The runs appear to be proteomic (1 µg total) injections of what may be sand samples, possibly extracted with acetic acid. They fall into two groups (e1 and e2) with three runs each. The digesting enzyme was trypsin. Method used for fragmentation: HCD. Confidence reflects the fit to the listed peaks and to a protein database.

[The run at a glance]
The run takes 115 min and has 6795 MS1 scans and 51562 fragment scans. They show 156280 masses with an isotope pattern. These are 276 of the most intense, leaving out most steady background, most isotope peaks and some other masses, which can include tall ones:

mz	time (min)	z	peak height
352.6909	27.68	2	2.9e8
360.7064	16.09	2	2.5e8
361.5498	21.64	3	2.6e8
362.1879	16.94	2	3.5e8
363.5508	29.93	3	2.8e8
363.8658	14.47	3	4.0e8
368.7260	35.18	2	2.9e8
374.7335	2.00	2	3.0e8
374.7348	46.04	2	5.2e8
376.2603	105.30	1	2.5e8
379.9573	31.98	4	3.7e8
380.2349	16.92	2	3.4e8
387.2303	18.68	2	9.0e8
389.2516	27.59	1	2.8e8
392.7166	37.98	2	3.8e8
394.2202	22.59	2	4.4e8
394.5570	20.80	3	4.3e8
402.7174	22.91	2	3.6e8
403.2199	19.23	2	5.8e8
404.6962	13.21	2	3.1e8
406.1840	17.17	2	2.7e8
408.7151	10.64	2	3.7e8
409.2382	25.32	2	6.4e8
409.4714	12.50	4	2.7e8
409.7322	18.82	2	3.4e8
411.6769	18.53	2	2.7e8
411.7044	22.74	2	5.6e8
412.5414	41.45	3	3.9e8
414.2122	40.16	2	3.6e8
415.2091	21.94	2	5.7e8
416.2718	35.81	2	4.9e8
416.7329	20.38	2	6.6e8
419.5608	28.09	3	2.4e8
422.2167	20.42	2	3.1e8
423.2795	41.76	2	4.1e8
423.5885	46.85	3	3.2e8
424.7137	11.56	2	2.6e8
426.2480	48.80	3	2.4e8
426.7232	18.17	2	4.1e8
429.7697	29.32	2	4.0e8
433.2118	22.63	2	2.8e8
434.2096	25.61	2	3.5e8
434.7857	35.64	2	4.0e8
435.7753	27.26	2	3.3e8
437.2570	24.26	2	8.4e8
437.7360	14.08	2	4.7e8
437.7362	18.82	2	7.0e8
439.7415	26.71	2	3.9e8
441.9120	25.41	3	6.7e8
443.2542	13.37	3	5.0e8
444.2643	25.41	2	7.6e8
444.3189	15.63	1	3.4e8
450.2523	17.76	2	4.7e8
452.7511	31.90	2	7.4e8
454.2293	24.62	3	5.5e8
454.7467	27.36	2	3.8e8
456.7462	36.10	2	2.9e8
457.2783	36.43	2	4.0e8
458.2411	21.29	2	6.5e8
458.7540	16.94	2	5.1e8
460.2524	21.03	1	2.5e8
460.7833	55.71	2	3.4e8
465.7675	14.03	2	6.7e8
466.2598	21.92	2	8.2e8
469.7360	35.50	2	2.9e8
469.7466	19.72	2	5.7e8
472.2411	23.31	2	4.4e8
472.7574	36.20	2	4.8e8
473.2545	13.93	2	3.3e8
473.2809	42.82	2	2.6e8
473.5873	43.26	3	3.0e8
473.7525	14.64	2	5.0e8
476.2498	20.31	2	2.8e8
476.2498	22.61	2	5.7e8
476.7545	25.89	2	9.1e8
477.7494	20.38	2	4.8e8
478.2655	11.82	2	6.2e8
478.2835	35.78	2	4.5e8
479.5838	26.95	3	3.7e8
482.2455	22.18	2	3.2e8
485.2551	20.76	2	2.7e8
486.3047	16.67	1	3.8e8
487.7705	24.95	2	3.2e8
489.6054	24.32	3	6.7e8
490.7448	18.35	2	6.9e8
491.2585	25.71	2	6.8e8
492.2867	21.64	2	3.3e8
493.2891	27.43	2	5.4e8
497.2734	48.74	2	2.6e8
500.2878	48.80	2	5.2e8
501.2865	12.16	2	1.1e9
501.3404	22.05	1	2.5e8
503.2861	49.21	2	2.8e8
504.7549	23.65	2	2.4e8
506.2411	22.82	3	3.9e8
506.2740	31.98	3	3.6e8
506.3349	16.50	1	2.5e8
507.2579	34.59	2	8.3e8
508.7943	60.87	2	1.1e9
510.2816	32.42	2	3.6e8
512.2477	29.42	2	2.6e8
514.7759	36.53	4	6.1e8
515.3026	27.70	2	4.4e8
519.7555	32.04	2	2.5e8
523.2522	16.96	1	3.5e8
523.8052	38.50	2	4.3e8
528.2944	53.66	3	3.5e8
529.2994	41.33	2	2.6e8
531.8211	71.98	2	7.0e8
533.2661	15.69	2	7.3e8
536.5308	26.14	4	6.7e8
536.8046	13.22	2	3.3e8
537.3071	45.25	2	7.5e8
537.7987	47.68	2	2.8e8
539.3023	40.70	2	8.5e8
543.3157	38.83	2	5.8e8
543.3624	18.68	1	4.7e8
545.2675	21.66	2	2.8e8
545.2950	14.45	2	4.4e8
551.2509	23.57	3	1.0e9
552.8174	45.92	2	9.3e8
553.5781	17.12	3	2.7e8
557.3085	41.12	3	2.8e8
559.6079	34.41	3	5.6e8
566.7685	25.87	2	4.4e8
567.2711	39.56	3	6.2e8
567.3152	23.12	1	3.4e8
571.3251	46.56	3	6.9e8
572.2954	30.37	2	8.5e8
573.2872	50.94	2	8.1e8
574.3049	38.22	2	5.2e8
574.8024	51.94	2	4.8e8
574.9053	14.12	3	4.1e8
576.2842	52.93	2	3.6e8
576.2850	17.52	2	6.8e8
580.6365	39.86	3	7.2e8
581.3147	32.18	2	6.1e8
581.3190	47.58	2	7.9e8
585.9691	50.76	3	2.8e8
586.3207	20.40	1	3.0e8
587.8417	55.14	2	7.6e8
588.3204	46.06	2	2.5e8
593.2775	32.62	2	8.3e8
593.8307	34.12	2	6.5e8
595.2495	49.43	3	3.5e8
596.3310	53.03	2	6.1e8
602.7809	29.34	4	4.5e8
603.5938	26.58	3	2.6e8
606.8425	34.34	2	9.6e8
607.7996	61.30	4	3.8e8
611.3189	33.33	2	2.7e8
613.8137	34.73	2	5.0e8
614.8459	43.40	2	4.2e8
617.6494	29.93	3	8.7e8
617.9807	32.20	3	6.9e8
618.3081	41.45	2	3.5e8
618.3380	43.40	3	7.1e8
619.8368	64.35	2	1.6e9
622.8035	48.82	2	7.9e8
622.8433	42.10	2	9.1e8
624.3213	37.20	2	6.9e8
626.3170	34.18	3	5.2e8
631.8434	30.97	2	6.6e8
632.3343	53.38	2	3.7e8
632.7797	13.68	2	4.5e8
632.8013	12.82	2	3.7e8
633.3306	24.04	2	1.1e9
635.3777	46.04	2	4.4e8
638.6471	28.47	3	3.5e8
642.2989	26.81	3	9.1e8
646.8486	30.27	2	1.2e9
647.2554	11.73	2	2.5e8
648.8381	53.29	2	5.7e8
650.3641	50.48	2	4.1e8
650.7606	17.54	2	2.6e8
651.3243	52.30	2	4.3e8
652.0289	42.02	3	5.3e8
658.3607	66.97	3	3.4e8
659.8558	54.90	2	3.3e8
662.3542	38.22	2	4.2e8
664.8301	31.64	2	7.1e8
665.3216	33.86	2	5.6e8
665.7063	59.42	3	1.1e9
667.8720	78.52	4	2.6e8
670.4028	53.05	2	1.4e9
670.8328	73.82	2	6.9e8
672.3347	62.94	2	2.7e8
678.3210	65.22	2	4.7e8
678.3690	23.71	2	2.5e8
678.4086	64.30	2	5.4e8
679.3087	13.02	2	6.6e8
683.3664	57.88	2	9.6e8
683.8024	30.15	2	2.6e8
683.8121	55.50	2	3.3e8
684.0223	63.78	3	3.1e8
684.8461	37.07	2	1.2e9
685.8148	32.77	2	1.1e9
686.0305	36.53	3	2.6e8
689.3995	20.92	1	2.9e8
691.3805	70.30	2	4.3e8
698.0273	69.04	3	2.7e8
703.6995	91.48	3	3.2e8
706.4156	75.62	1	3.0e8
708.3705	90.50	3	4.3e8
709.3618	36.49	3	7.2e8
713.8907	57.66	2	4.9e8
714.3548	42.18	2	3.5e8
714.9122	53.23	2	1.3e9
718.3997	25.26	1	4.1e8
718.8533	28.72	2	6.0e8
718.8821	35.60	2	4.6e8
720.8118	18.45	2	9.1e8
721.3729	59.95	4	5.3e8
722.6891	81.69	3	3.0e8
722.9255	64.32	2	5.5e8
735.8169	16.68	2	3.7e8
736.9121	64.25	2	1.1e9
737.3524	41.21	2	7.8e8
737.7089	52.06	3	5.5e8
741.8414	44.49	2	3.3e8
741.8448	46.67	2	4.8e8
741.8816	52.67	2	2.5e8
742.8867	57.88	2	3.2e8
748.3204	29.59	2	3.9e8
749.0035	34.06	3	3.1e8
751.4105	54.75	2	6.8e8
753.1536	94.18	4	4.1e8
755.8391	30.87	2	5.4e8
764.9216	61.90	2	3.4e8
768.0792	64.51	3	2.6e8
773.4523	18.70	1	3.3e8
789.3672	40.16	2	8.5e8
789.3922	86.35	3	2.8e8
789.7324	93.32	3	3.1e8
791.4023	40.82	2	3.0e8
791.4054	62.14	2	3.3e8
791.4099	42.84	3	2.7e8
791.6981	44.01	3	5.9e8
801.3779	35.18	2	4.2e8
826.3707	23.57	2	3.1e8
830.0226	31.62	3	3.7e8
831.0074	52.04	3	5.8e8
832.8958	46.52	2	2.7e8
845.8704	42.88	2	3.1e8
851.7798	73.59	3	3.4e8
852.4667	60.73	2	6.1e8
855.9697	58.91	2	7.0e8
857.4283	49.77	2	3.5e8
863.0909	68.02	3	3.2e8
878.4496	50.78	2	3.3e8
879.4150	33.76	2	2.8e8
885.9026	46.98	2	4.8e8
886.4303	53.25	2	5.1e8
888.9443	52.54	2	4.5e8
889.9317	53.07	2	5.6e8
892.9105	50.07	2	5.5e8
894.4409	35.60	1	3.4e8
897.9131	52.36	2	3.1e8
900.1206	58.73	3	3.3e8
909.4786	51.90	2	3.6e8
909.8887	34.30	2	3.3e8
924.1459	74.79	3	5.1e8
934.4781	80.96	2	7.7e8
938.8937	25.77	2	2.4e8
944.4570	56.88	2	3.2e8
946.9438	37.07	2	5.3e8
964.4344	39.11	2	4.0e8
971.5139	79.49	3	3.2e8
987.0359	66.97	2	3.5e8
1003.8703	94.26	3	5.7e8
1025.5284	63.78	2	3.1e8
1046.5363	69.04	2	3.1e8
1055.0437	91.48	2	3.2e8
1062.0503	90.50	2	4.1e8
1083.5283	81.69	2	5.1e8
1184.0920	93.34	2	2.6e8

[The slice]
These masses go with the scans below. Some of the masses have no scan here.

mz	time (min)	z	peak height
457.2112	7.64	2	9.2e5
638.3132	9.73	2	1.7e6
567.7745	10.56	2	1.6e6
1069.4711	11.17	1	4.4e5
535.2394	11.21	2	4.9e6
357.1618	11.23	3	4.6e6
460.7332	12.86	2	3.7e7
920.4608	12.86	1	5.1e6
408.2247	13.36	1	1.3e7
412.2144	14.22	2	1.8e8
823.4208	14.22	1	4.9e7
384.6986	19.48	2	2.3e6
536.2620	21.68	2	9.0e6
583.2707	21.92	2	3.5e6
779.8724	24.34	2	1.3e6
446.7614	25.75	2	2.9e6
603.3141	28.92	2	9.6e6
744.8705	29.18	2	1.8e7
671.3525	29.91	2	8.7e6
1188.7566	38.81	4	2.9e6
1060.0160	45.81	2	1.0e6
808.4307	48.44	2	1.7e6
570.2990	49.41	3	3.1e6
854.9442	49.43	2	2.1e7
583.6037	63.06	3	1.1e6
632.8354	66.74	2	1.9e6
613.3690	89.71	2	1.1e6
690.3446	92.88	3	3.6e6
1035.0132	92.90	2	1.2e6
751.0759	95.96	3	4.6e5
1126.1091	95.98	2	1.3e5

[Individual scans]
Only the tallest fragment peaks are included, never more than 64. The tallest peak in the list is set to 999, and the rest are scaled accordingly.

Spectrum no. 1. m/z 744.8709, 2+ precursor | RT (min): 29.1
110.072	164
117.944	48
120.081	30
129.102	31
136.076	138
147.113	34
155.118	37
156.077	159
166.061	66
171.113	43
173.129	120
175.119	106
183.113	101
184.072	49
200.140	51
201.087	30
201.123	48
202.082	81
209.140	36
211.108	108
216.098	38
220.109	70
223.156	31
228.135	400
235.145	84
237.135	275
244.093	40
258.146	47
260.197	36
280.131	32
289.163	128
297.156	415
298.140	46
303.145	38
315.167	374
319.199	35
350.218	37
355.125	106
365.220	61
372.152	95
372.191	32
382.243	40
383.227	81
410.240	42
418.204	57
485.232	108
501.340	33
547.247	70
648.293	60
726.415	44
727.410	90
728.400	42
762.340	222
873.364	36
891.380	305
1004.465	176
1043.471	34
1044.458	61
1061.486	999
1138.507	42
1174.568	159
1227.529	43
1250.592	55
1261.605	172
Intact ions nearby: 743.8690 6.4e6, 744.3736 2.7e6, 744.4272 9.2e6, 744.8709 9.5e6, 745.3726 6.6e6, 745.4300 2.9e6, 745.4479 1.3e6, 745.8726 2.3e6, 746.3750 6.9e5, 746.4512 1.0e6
Fragment annotation:
- 175.119: y1
- 289.163: y2
- 418.204: y3
- 547.247: y4
- 648.293: y5
- 762.340: y6
- 891.380: y7
- 1004.465: y8
- 1061.486: y9
- 1174.568: y10
- 1261.605: y11
- 228.135: b2
- 315.167: b3
- 873.364: y7-H2O
- 1043.471: y9-H2O
- 1044.458: y9-NH3
- 211.108: b2-NH3
- 297.156: b3-H2O
- 298.140: b3-NH3
- 410.240: b4-H2O
- 200.140: a2
- 171.113: int. IG
- 173.129: int. SI-CO
- 183.113: int. SI-H2O
- 184.072: int. NS-H2O
- 201.123: int. SI
- 202.082: int. NS
- 216.098: int. NT
- 244.093: int. EN
- 258.146: int. SIG
- 372.191: int. NSIG
Assignment: LNSIGLENTEENR (prob. 99%)

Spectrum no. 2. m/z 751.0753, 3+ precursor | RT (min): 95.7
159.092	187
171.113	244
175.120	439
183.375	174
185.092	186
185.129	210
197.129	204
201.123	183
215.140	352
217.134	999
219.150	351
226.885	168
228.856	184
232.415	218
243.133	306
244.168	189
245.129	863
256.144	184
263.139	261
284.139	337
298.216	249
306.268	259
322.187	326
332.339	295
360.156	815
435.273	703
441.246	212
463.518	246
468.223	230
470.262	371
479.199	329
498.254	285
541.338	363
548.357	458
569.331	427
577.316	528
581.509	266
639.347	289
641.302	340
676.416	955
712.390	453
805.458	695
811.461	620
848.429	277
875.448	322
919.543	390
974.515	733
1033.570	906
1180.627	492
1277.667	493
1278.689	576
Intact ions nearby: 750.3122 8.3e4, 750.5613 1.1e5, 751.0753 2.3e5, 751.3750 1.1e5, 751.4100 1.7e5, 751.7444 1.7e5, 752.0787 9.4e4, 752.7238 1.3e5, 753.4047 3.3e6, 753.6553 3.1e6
Fragment annotation:
- 175.120: y1
- 322.187: y2
- 435.273: y3
- 548.357: y4
- 676.416: y5
- 805.458: y6
- 1033.570: y8
- 1180.627: y9
- 639.347: y10^2
- 197.129: b2
- 569.331: b6
- 811.461: b8
- 974.515: b9
- 541.338: a6
- 360.156: int. PFD
- 470.262: int. PTTGI
Assignment: VPTTGIIEYPFDLEQIIFR (prob. 99%)

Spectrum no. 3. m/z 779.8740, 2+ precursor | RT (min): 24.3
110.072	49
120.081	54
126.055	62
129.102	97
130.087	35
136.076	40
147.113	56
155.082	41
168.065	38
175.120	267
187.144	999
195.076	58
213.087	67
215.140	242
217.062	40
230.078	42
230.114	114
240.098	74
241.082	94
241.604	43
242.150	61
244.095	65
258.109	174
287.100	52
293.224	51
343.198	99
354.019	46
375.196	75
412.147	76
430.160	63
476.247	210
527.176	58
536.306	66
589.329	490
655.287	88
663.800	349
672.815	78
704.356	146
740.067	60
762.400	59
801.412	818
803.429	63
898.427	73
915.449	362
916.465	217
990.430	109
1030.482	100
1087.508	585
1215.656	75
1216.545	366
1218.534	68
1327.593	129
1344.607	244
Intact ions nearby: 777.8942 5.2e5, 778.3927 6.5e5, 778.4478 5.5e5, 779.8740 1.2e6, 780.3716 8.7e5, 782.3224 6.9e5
Fragment annotation:
- 175.120: y1
- 375.196: y3
- 476.247: y4
- 589.329: y5
- 704.356: y6
- 801.412: y7
- 915.449: y8
- 1030.482: y9
- 1087.508: y10
- 1216.545: y11
- 1344.607: y12
- 215.140: b2
- 343.198: b3
- 898.427: y8-NH3
- 663.800: y12-H2O^2
- 187.144: a2
- 213.087: int. PD
- 230.078: int. DN
- 230.114: int. QE-CO
- 240.098: int. QE-H2O
- 242.150: int. IQ
- 258.109: int. QE
- 287.100: int. GDN
- 430.160: int. QEGD
Assignment: TIQEGDNPDLTAER (prob. 99%)

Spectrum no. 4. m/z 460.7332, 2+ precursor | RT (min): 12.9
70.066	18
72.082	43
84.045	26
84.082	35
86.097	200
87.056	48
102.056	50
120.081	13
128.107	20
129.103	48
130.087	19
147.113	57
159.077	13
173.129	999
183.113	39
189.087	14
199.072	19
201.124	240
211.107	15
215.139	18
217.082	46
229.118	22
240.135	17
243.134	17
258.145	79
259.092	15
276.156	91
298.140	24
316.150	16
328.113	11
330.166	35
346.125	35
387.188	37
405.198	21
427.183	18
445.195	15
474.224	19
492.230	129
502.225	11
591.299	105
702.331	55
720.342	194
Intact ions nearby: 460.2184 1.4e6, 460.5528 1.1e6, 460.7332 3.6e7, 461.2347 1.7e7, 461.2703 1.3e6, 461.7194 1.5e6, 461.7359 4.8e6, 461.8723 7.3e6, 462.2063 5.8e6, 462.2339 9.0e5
Fragment annotation:
- 147.113: y1
- 276.156: y2
- 405.198: y3
- 492.230: y4
- 591.299: y5
- 720.342: y6
- 201.124: b2
- 330.166: b3
- 129.103: y1-H2O
- 130.087: y1-NH3
- 258.145: y2-H2O
- 387.188: y3-H2O
- 474.224: y4-H2O
- 702.331: y6-H2O
- 183.113: b2-H2O
- 173.129: a2
- 189.087: int. SE-CO
- 199.072: int. SE-H2O
- 211.107: int. EV-H2O
- 215.139: int. LE-CO
- 217.082: int. SE
- 229.118: int. EV
- 243.134: int. LE
- 259.092: int. EE
- 298.140: int. EVS-H2O
- 316.150: int. EVS
- 328.113: int. SEE-H2O
- 346.125: int. SEE
- 445.195: int. EVSE
- 72.082: Imm-V
- 84.045: Imm-E-H2O
- 84.082: Imm-K-NH3
- 86.097: Imm-L/I
- 102.056: Imm-E
Assignment: SLEVSEEK (prob. 99%)

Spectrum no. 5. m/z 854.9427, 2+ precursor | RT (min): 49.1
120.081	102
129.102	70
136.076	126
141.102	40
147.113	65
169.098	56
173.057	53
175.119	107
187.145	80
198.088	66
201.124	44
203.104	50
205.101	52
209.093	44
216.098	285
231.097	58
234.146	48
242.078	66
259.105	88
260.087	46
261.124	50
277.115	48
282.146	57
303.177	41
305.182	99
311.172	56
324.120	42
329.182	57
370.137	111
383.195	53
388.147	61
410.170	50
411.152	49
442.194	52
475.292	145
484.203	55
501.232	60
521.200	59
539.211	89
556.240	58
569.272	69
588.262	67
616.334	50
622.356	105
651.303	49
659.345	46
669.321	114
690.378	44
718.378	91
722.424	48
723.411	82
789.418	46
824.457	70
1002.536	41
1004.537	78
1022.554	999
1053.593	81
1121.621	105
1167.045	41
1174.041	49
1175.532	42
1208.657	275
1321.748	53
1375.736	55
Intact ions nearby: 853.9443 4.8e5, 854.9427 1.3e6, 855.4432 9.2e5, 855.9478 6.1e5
Fragment annotation:
- 147.113: y1
- 234.146: y2
- 305.182: y3
- 475.292: y5
- 622.356: y6
- 723.411: y7
- 824.457: y8
- 1022.554: y10
- 1121.621: y11
- 1208.657: y12
- 1321.748: y13
- 173.057: b2
- 260.087: b3
- 388.147: b4
- 501.232: b5
- 588.262: b6
- 129.102: y1-H2O
- 1004.537: y10-H2O
- 242.078: b3-H2O
- 370.137: b4-H2O
- 484.203: b5-NH3
- 669.321: b7-H2O
- 198.088: int. SQ-H2O
- 201.124: int. LS
- 203.104: int. TT
- 216.098: int. SQ
- 311.172: int. SQL-H2O
- 329.182: int. SQL
- 120.081: Imm-F
Assignment: GDSQLSVPTTTFGIASK (prob. 99%)

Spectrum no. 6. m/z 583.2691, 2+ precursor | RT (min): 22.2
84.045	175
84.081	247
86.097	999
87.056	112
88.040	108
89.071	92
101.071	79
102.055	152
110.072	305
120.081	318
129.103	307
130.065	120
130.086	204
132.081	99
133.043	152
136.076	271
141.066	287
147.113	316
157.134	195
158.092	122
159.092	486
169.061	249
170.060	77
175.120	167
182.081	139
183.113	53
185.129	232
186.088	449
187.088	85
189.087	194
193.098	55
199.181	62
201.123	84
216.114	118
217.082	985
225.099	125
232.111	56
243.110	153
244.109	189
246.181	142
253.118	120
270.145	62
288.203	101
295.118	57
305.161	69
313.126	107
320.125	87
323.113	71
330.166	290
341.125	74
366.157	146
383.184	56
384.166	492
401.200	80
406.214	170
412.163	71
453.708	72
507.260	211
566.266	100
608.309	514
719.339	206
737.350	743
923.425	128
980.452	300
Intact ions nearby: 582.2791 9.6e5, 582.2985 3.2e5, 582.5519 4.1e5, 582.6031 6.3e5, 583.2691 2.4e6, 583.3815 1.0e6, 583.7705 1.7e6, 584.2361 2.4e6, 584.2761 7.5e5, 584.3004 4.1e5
Fragment annotation:
- 147.113: y1
- 246.181: y2
- 406.214: y3
- 507.260: y4
- 608.309: y5
- 737.350: y6
- 923.425: y7
- 980.452: y8
- 186.088: b2
- 243.110: b3
- 129.103: y1-H2O
- 130.086: y1-NH3
- 719.339: y6-H2O
- 453.708: y7-NH3^2
- 169.061: b2-NH3
- 225.099: b3-H2O
- 412.163: b4-NH3
- 158.092: a2
- 84.045: Imm-E-H2O
- 84.081: Imm-K-NH3
- 87.056: Imm-N
- 102.055: Imm-E
- 133.043: Imm-C(cam)
- 159.092: Imm-W
Assignment: ANGWETTC[+57.0215]VK (prob. 99%)

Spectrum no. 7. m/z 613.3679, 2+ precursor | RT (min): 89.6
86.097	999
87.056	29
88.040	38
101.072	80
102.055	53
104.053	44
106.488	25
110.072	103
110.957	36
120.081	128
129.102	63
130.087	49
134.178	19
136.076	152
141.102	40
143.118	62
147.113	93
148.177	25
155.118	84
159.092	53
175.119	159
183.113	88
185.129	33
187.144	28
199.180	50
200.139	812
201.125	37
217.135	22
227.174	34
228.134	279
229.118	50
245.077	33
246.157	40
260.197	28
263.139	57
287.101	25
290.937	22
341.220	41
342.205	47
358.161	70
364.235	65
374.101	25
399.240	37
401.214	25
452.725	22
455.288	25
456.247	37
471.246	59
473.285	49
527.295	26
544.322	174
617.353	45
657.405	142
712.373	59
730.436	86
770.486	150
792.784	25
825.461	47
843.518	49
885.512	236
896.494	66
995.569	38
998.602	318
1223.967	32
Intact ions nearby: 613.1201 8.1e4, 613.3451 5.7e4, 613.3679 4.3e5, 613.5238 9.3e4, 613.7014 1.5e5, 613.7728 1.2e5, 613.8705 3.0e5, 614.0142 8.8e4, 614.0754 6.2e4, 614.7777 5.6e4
Fragment annotation:
- 175.119: y1
- 246.157: y2
- 473.285: y4
- 544.322: y5
- 657.405: y6
- 770.486: y7
- 885.512: y8
- 998.602: y9
- 228.134: b2
- 341.220: b3
- 456.247: b4
- 527.295: y5-NH3
- 87.056: a1
- 200.139: a2
- 185.129: int. LA
- 199.180: int. IL-CO
- 201.125: int. LD-CO
- 227.174: int. IL
- 229.118: int. LD
- 342.205: int. ILD
- 455.288: int. ILDL
- 86.097: Imm-L/I
- 88.040: Imm-D
Assignment: NILDLLANIAR (prob. 99%)

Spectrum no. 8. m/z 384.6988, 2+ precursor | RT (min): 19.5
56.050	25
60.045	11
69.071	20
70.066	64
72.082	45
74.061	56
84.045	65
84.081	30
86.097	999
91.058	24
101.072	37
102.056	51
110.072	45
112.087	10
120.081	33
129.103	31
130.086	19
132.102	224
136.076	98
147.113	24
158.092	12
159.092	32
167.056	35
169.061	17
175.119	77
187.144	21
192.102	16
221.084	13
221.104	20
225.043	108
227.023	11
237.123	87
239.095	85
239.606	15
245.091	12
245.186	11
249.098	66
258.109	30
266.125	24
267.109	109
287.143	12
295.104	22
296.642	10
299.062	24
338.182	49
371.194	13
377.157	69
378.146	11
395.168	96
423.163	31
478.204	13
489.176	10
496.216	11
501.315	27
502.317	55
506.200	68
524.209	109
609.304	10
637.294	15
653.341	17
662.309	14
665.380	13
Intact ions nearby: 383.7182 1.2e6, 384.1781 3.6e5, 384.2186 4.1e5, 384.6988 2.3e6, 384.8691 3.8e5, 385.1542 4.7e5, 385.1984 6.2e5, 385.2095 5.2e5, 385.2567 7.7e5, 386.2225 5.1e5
Fragment annotation:
- 132.102: y1
- 245.186: y2
- 258.109: b3
- 524.209: b5
- 637.294: b6
- 506.200: b5-H2O
- 102.056: a1
- 496.216: a5
- 249.098: int. EH-H2O
- 267.109: int. EH
- 395.168: int. AGEH
- 84.045: Imm-E-H2O
- 86.097: Imm-L/I
- 110.072: Imm-H
Assignment: EAGEHLI (prob. 55%); EAGHELI (prob. 5%)
Two adjacent residues could be the other way round.

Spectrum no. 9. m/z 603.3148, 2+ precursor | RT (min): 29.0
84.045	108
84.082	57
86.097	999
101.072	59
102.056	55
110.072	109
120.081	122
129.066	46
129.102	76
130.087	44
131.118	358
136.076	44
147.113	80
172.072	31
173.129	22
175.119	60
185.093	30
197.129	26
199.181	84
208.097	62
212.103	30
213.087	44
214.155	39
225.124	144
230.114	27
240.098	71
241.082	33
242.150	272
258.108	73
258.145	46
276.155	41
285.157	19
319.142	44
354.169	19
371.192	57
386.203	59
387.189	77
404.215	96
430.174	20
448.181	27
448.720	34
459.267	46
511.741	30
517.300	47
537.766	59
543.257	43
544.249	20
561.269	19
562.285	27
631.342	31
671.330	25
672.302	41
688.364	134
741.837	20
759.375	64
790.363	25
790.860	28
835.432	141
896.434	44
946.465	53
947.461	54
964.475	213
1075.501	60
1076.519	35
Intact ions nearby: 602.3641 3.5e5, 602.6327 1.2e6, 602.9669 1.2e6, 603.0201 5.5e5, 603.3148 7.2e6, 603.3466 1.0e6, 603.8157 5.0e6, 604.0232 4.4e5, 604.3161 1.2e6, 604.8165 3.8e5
Fragment annotation:
- 147.113: y1
- 276.155: y2
- 404.215: y3
- 517.300: y4
- 631.342: y5
- 688.364: y6
- 835.432: y7
- 964.475: y8
- 242.150: b2
- 371.192: b3
- 129.102: y1-H2O
- 130.087: y1-NH3
- 258.145: y2-H2O
- 386.203: y3-H2O
- 387.189: y3-NH3
- 946.465: y8-H2O
- 1075.501: y9-NH3
- 537.766: y9-H2O^2
- 225.124: b2-NH3
- 354.169: b3-NH3
- 672.302: b6-NH3
- 214.155: a2
- 172.072: int. GN
- 230.114: int. QE-CO
- 240.098: int. QE-H2O
- 258.108: int. QE
- 285.157: int. GNI
- 319.142: int. FGN
- 448.181: int. EFGN
- 84.045: Imm-E-H2O
- 84.082: Imm-K-NH3
- 86.097: Imm-L/I
- 101.072: Imm-Q
- 102.056: Imm-E
- 120.081: Imm-F
- 947.461: y8-H2O isotope
Assignment: LQEFGNIQEK (prob. 99%)

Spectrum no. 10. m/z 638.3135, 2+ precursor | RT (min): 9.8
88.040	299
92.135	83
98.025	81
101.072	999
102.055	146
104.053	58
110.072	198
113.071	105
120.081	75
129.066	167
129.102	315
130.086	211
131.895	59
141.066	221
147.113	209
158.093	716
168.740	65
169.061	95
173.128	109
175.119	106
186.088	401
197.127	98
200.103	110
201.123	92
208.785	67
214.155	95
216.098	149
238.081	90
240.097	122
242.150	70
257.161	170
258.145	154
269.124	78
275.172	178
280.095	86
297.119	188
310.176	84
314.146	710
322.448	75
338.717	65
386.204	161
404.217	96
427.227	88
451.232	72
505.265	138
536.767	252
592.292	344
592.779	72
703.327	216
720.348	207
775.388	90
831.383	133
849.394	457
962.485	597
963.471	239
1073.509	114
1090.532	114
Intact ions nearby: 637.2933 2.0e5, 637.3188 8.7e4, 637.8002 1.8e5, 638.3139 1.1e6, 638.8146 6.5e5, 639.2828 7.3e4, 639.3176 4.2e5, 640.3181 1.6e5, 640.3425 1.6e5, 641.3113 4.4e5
Fragment annotation:
- 147.113: y1
- 275.172: y2
- 404.217: y3
- 505.265: y4
- 592.292: y5
- 720.348: y6
- 849.394: y7
- 962.485: y8
- 1090.532: y9
- 186.088: b2
- 314.146: b3
- 427.227: b4
- 129.102: y1-H2O
- 130.086: y1-NH3
- 257.161: y2-H2O
- 258.145: y2-NH3
- 386.204: y3-H2O
- 703.327: y6-NH3
- 831.383: y7-H2O
- 1073.509: y9-NH3
- 536.767: y9-H2O^2
- 169.061: b2-NH3
- 297.119: b3-NH3
- 158.093: a2
- 200.103: int. AQ
- 214.155: int. QL-CO
- 216.098: int. QS
- 242.150: int. QL
- 101.072: Imm-Q
- 102.055: Imm-E
Assignment: NAQLEQSTEQK (prob. 99%)

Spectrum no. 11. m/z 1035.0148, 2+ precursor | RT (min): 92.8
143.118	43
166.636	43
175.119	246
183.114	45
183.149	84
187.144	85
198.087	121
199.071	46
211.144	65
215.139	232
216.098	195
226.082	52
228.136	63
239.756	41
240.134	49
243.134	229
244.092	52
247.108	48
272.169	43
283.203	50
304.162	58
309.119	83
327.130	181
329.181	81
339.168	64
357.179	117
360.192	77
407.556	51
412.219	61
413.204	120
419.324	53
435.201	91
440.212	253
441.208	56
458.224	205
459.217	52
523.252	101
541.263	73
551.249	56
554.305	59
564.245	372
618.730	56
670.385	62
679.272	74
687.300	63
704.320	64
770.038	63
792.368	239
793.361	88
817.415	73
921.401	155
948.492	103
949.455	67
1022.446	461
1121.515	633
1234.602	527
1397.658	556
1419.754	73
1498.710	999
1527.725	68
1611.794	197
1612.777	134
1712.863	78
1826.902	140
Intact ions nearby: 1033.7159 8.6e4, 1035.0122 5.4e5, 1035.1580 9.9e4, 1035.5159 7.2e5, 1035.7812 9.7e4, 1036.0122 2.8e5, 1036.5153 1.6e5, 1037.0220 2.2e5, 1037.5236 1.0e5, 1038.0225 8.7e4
Fragment annotation:
- 175.119: y1
- 304.162: y2
- 435.201: y3
- 564.245: y4
- 679.272: y5
- 792.368: y6
- 921.401: y7
- 1022.446: y8
- 1121.515: y9
- 1234.602: y10
- 1397.658: y11
- 1498.710: y12
- 1611.794: y13
- 1712.863: y14
- 1826.902: y15
- 243.134: b2
- 357.179: b3
- 458.224: b4
- 948.492: b8
- 339.168: b3-H2O
- 440.212: b4-H2O
- 817.415: b7-H2O
- 215.139: a2
- 329.181: a3
- 198.087: int. NT-H2O
- 216.098: int. NT
- 226.082: int. EN-H2O
- 244.092: int. EN
Assignment: IENTLTYIVTELDEMER (prob. 99%)

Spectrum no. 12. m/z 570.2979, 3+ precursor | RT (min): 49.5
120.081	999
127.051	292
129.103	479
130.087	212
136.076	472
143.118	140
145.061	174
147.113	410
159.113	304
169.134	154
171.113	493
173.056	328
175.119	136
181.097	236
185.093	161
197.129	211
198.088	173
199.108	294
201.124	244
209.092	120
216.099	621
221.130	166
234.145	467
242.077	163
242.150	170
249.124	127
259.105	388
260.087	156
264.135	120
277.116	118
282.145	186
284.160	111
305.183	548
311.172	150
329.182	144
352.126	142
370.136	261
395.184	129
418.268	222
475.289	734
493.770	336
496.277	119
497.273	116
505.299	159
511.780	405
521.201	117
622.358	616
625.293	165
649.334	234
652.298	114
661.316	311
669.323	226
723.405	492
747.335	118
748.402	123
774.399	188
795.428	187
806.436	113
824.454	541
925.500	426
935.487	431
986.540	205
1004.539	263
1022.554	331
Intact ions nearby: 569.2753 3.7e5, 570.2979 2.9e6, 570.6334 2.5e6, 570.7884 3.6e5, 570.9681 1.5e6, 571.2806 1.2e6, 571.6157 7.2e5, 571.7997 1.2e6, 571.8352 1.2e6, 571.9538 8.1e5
The same neutral mass as scan 5, in a different charge state and at about the same time. The peaks in common include scan 5's y1, y2, y3, y5, y6, y7, y8 and y10.
Fragment annotation:
- 147.113: y1
- 234.145: y2
- 305.183: y3
- 418.268: y4
- 475.289: y5
- 622.358: y6
- 723.405: y7
- 824.454: y8
- 925.500: y9
- 1022.554: y10
- 511.780: y10^2
- 173.056: b2
- 260.087: b3
- 129.103: y1-H2O
- 130.087: y1-NH3
- 201.124: y4-NH3^2
- 806.436: y8-H2O
- 1004.539: y10-H2O
- 242.077: b3-H2O
- 370.136: b4-H2O
- 669.323: b7-H2O
- 145.061: a2
- 143.118: int. GI-CO
- 169.134: int. VP-CO
- 171.113: int. GI
- 181.097: int. PT-H2O
- 197.129: int. VP
- 198.088: int. SQ-H2O
- 199.108: int. PT
- 216.099: int. SQ
- 221.130: int. TF-CO
- 242.150: int. QL
- 249.124: int. TF
- 284.160: int. SVP
- 311.172: int. SQL-H2O
- 329.182: int. SQL
- 120.081: Imm-F
Assignment: GDSQLSVPTTTFGIASK (prob. 99%)

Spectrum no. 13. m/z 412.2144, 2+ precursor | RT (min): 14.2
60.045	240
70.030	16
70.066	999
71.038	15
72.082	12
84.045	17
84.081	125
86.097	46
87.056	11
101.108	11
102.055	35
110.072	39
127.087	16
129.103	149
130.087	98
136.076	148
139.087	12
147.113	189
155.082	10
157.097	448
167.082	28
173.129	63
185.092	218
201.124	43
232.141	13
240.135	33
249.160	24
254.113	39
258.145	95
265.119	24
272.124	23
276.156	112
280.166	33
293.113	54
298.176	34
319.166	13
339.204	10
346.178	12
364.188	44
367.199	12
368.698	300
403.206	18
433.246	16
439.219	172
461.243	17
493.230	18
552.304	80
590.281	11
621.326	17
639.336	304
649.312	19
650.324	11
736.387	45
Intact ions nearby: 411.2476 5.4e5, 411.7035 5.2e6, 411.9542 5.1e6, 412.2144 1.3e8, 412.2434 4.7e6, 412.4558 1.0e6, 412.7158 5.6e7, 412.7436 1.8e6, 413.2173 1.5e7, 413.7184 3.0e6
Fragment annotation:
- 147.113: y1
- 276.156: y2
- 439.219: y3
- 552.304: y4
- 639.336: y5
- 736.387: y6
- 368.698: y6^2
- 185.092: b2
- 272.124: b3
- 129.103: y1-H2O
- 130.087: y1-NH3
- 258.145: y2-H2O
- 621.326: y5-H2O
- 167.082: b2-H2O
- 254.113: b3-H2O
- 367.199: b4-H2O
- 60.045: a1
- 157.097: a2
- 403.206: p-H2O^2
- 173.129: int. SL-CO
- 201.124: int. SL
- 265.119: int. YE-CO
- 280.166: int. PSL-H2O
- 293.113: int. YE
- 298.176: int. PSL
- 346.178: int. SLY-H2O
- 364.188: int. SLY
- 461.243: int. PSLY
- 493.230: int. SLYE
- 590.281: int. PSLYE
- 70.066: Imm-P
- 84.045: Imm-E-H2O
- 84.081: Imm-K-NH3
- 86.097: Imm-L/I
- 101.108: Imm-K
- 102.055: Imm-E
- 136.076: Imm-Y
Assignment: SPSLYEK (prob. 99%)

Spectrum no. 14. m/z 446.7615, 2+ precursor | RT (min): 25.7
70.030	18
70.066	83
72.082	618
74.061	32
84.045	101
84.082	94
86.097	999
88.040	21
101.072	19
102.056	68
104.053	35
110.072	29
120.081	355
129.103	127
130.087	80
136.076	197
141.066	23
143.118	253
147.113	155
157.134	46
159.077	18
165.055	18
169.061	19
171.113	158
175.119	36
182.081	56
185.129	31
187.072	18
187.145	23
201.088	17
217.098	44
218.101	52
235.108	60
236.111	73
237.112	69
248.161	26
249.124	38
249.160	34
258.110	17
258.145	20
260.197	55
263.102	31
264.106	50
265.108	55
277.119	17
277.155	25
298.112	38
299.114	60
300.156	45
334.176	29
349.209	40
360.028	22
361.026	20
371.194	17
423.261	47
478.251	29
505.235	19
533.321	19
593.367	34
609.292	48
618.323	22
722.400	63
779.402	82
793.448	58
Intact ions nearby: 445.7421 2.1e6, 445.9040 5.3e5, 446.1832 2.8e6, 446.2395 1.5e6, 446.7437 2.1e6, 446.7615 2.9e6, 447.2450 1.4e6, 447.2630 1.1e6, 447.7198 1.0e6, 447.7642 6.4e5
Fragment annotation:
- 147.113: y1
- 260.197: y2
- 423.261: y3
- 593.367: y5
- 793.448: y7
- 171.113: b2
- 300.156: b3
- 129.103: y1-H2O
- 130.087: y1-NH3
- 143.118: a2
- 159.077: int. EG-CO
- 169.061: int. EG-H2O
- 187.072: int. EG
- 201.088: int. AE
- 249.160: int. IY-CO
- 258.110: int. AEG
- 277.155: int. IY
- 334.176: int. GIY
- 371.194: int. AEGI
- 72.082: Imm-V
- 84.045: Imm-E-H2O
- 84.082: Imm-K-NH3
- 86.097: Imm-L/I
- 102.056: Imm-E
- 136.076: Imm-Y
Assignment: VAEGIYIK (prob. 99%)

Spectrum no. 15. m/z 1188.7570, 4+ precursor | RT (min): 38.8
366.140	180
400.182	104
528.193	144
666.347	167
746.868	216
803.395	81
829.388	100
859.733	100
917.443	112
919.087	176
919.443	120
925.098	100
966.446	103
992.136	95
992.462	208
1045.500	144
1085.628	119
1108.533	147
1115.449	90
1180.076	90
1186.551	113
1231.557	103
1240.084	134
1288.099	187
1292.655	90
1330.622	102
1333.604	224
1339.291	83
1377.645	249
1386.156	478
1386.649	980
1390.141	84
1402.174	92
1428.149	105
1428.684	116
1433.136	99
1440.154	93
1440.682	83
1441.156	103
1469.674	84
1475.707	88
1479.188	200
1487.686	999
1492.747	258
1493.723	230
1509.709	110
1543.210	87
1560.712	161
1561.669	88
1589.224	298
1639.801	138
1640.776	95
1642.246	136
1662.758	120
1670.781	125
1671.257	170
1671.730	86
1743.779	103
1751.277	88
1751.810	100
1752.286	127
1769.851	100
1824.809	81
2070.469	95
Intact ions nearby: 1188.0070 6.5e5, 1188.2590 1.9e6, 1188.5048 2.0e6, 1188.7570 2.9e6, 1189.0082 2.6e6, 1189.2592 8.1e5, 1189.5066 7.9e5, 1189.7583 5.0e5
Fragment annotation: none made
Assignment: unknown

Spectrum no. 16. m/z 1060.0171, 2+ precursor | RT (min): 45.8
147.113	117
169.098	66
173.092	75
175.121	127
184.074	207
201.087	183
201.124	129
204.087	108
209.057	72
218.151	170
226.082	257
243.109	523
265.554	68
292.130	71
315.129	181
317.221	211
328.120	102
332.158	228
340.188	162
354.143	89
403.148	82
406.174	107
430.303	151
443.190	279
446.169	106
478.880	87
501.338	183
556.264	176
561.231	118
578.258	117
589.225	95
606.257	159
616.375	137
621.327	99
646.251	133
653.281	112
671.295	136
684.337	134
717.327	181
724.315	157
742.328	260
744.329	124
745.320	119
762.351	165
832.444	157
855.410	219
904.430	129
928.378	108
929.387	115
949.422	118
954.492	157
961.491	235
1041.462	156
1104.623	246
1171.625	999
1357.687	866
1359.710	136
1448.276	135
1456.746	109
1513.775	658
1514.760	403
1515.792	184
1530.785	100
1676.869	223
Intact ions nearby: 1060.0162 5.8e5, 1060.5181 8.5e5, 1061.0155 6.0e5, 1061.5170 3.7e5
Fragment annotation:
- 147.113: y1
- 218.151: y2
- 317.221: y3
- 430.303: y4
- 501.338: y5
- 616.375: y6
- 832.444: y8
- 961.491: y9
- 1171.625: y11
- 1357.687: y13
- 1456.746: y14
- 1513.775: y15
- 1676.869: y16
- 201.087: b2
- 315.129: b3
- 443.190: b4
- 606.257: b5
- 762.351: b7
- 201.124: y2-NH3
- 589.225: b5-NH3
- 646.251: b6-NH3
- 744.329: b7-H2O
- 745.320: b7-NH3
- 173.092: a2
- 578.258: a5
- 243.109: int. NQ
- 292.130: int. QY
- 340.188: int. EPL
- 403.148: int. TDDA
- 406.174: int. NQY
- 556.264: int. PLETD
- 671.295: int. PLETDD
Assignment: AENQYGVGEPLETDDAIVAK (prob. 99%)

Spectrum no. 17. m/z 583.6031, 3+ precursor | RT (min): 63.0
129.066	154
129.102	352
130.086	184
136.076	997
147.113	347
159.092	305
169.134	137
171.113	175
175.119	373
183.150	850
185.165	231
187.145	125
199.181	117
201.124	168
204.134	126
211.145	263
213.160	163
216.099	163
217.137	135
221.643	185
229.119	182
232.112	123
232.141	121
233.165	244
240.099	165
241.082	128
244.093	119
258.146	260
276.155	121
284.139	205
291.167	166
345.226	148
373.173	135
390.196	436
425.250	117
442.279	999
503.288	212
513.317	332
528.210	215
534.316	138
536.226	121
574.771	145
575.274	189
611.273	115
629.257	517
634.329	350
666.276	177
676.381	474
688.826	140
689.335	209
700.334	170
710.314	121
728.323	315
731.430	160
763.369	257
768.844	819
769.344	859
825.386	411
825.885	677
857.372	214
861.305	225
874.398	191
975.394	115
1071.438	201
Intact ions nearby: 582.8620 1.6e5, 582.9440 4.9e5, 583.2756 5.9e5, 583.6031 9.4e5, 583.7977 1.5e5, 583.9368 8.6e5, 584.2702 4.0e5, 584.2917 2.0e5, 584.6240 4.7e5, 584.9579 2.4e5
Fragment annotation:
- 147.113: y1
- 276.155: y2
- 390.196: y3
- 503.288: y4
- 634.329: y5
- 763.369: y6
- 629.257: b5
- 728.323: b6
- 857.372: b7
- 129.102: y1-H2O
- 130.086: y1-NH3
- 258.146: y2-H2O
- 373.173: y3-NH3
- 874.398: y7-NH3
- 710.314: b6-H2O
- 171.113: a2
- 700.334: a6
- 528.210: int. PWED
- 159.092: Imm-W
Assignment: TPWEDVEQEMINEK isolated at M+1 (prob. 99%)

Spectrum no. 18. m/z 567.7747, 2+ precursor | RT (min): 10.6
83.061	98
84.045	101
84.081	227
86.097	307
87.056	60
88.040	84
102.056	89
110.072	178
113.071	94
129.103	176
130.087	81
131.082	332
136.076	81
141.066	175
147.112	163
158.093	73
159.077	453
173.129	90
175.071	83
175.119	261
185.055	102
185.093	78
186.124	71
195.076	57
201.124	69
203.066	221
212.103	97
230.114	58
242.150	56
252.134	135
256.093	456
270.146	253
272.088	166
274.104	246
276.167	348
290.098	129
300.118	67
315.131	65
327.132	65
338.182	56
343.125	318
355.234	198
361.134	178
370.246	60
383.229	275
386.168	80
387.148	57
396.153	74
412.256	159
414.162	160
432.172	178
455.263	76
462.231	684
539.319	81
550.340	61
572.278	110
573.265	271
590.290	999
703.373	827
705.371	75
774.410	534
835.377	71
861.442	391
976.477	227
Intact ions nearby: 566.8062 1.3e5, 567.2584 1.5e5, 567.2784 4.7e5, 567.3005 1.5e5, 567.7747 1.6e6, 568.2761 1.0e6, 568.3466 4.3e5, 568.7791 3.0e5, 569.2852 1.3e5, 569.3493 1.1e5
Fragment annotation:
- 175.119: y1
- 276.167: y2
- 462.231: y4
- 590.290: y5
- 703.373: y6
- 774.410: y7
- 861.442: y8
- 976.477: y9
- 159.077: b2
- 274.104: b3
- 361.134: b4
- 432.172: b5
- 158.093: y1-NH3
- 572.278: y5-H2O
- 573.265: y5-NH3
- 141.066: b2-H2O
- 256.093: b3-H2O
- 343.125: b4-H2O
- 414.162: b5-H2O
- 131.082: a2
- 175.071: int. SD-CO
- 185.055: int. SD-H2O
- 203.066: int. SD
- 242.150: int. IQ
- 272.088: int. SDS-H2O
- 290.098: int. SDS
- 315.131: int. QGE
- 84.045: Imm-E-H2O
- 86.097: Imm-L/I
- 88.040: Imm-D
- 102.056: Imm-E
Assignment: ASDSAIQGETR (prob. 99%)

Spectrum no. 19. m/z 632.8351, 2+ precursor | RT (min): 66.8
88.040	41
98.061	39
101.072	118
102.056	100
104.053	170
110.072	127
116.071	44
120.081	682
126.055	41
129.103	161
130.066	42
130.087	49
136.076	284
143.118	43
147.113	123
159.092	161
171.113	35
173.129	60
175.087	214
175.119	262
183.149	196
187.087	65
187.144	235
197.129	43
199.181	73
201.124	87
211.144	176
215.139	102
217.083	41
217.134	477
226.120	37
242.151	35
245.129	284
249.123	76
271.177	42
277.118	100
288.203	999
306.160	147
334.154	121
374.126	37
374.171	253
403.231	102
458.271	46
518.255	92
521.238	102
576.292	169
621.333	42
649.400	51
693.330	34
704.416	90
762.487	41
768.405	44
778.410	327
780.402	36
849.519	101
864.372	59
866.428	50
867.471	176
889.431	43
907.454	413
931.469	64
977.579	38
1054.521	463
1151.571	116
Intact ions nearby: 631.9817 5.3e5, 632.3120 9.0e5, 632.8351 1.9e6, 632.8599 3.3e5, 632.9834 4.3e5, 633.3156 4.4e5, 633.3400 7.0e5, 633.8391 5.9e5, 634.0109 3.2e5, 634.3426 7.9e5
Fragment annotation:
- 175.119: y1
- 288.203: y2
- 403.231: y3
- 518.255: y4
- 778.410: y6
- 907.454: y7
- 1054.521: y8
- 1151.571: y9
- 576.292: y9^2
- 211.144: b2
- 271.177: y2-NH3
- 183.149: a2
- 217.134: int. PF-CO
- 245.129: int. PF
- 249.123: int. FE-CO
- 277.118: int. FE
- 374.171: int. PFE
- 521.238: int. PFEF
- 88.040: Imm-D
- 102.056: Imm-E
- 120.081: Imm-F
Assignment: IPFEFIDDIR (prob. 99%)

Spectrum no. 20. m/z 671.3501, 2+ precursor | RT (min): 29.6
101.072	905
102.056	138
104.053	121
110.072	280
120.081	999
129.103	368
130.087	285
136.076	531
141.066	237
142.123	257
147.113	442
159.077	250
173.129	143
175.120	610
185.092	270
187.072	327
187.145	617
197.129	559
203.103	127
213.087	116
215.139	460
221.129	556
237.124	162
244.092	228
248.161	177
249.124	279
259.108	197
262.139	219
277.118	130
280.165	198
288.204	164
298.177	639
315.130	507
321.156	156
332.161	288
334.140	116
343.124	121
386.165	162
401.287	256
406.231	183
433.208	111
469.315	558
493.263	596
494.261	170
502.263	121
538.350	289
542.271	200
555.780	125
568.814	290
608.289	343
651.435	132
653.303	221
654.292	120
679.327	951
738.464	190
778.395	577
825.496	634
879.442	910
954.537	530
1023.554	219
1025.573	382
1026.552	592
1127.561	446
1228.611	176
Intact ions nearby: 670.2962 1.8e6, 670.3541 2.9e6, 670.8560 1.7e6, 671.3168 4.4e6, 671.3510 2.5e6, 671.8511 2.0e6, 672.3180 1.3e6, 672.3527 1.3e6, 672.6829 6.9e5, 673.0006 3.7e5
Fragment annotation:
- 147.113: y1
- 248.161: y2
- 406.231: y4
- 493.263: y5
- 608.289: y6
- 679.327: y7
- 778.395: y8
- 879.442: y9
- 1127.561: y11
- 1228.611: y12
- 215.139: b2
- 129.103: y1-H2O
- 130.087: y1-NH3
- 197.129: b2-H2O
- 298.177: b3-H2O
- 187.145: a2
- 120.081: Imm-F
Assignment: ITTFTVADSGTTK (prob. 99%)
Further peaks fit a co-eluting peptide: ADQAESSLHLIR/2 at m/z 670.35, with y1 175.120, b2 187.072, y2 288.204, b3 315.130, b4 386.165, y3 401.287, y4 538.350, y5 651.435, y6 738.464, y7 825.496, y8 954.537, y9 1025.573

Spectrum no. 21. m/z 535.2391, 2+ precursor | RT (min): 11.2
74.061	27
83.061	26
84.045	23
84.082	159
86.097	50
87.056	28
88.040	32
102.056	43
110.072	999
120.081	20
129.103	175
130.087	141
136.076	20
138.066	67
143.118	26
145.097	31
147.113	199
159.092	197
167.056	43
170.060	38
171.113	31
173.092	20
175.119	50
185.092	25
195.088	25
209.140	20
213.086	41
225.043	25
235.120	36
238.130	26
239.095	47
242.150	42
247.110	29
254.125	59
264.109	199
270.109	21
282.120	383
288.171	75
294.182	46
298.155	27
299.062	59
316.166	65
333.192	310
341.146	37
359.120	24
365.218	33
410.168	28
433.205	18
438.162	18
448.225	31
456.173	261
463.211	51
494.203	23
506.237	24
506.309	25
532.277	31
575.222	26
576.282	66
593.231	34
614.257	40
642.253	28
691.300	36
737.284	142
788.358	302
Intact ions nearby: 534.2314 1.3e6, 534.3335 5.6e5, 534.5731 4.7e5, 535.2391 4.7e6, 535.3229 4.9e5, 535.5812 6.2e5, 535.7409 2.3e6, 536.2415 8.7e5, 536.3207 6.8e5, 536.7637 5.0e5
Fragment annotation:
- 147.113: y1
- 333.192: y2
- 448.225: y3
- 576.282: y5
- 691.300: y6
- 788.358: y7
- 463.211: y8^2
- 282.120: b3
- 494.203: b5
- 737.284: b8
- 129.103: y1-H2O
- 130.087: y1-NH3
- 316.166: y2-NH3
- 264.109: b3-H2O
- 254.125: a3
- 185.092: int. PD-CO
- 195.088: int. GH
- 213.086: int. PD
- 235.120: int. HP
- 270.109: int. PDG
- 341.146: int. PDGA
- 359.120: int. DGAD
- 456.173: int. PDGAD
- 642.253: int. PDGADW
- 84.082: Imm-K-NH3
- 88.040: Imm-D
- 110.072: Imm-H
- 159.092: Imm-W
Assignment: SGHPDGADWK (prob. 99%)

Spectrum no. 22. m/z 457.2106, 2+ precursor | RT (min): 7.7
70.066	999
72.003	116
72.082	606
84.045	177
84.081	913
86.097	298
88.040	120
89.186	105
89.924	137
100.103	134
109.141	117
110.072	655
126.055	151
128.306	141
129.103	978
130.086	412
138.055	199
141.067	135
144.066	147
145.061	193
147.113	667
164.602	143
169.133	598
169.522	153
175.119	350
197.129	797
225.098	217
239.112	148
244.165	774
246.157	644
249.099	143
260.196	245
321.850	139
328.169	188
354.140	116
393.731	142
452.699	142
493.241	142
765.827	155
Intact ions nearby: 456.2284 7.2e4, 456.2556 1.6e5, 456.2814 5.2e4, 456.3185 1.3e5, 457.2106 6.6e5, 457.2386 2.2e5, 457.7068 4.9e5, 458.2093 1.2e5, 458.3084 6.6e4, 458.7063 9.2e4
Fragment annotation: none made
Assignment: not identified

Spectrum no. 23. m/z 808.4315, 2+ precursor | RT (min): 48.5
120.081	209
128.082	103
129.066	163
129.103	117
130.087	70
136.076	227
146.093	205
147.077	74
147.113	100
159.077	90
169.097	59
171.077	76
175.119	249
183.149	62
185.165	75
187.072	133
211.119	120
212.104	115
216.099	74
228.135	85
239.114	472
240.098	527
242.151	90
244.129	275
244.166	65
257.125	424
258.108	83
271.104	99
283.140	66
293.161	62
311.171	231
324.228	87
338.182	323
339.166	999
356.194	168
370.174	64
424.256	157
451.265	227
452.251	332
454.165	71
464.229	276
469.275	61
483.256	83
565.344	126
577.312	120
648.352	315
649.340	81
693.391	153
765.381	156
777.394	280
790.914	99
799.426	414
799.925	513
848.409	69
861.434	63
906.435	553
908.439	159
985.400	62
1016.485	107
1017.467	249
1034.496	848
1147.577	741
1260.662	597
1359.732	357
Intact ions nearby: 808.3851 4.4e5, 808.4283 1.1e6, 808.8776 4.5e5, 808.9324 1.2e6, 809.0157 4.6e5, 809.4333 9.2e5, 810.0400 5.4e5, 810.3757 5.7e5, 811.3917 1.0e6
Fragment annotation:
- 175.119: y1
- 464.229: y4
- 577.312: y5
- 648.352: y6
- 777.394: y7
- 906.435: y8
- 1034.496: y9
- 1147.577: y10
- 1260.662: y11
- 1359.732: y12
- 257.125: b2
- 356.194: b3
- 469.275: b4
- 1016.485: y9-H2O
- 1017.467: y9-NH3
- 239.114: b2-H2O
- 240.098: b2-NH3
- 338.182: b3-H2O
- 339.166: b3-NH3
- 451.265: b4-H2O
- 452.251: b4-NH3
- 693.391: b6-NH3
- 799.426: p-H2O^2
- 159.077: int. GT
- 228.135: int. QV
- 242.151: int. LQ
- 258.108: int. QE
- 799.925: p-H2O^2 isotope
Assignment: QQVLLQEEALGTMR (prob. 99%)

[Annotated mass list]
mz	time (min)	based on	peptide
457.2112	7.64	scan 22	not assigned
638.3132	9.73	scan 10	NAQLEQSTEQK
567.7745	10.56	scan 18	ASDSAIQGETR
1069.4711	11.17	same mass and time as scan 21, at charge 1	SGHPDGADWK
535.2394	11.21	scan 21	SGHPDGADWK
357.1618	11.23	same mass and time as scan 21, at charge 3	SGHPDGADWK
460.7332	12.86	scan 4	SLEVSEEK
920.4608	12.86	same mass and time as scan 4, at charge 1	SLEVSEEK
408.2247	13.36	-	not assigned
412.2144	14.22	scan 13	SPSLYEK
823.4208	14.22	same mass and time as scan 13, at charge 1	SPSLYEK
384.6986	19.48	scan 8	EAGEHLI (uncertain)
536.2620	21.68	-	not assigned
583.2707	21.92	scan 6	ANGWETTC[+57.0215]VK
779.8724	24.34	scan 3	TIQEGDNPDLTAER
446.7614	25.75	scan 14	VAEGIYIK
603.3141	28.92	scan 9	LQEFGNIQEK
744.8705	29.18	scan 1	LNSIGLENTEENR
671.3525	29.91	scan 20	ITTFTVADSGTTK
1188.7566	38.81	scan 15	not assigned
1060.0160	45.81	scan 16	AENQYGVGEPLETDDAIVAK
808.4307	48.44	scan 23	QQVLLQEEALGTMR
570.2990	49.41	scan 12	GDSQLSVPTTTFGIASK
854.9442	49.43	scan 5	GDSQLSVPTTTFGIASK
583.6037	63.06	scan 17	TPWEDVEQEMINEK isolated at M+1
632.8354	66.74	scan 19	IPFEFIDDIR
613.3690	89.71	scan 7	NILDLLANIAR
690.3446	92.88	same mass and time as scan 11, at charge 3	IENTLTYIVTELDEMER
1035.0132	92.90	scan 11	IENTLTYIVTELDEMER
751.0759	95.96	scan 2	VPTTGIIEYPFDLEQIIFR
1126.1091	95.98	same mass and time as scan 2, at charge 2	VPTTGIIEYPFDLEQIIFR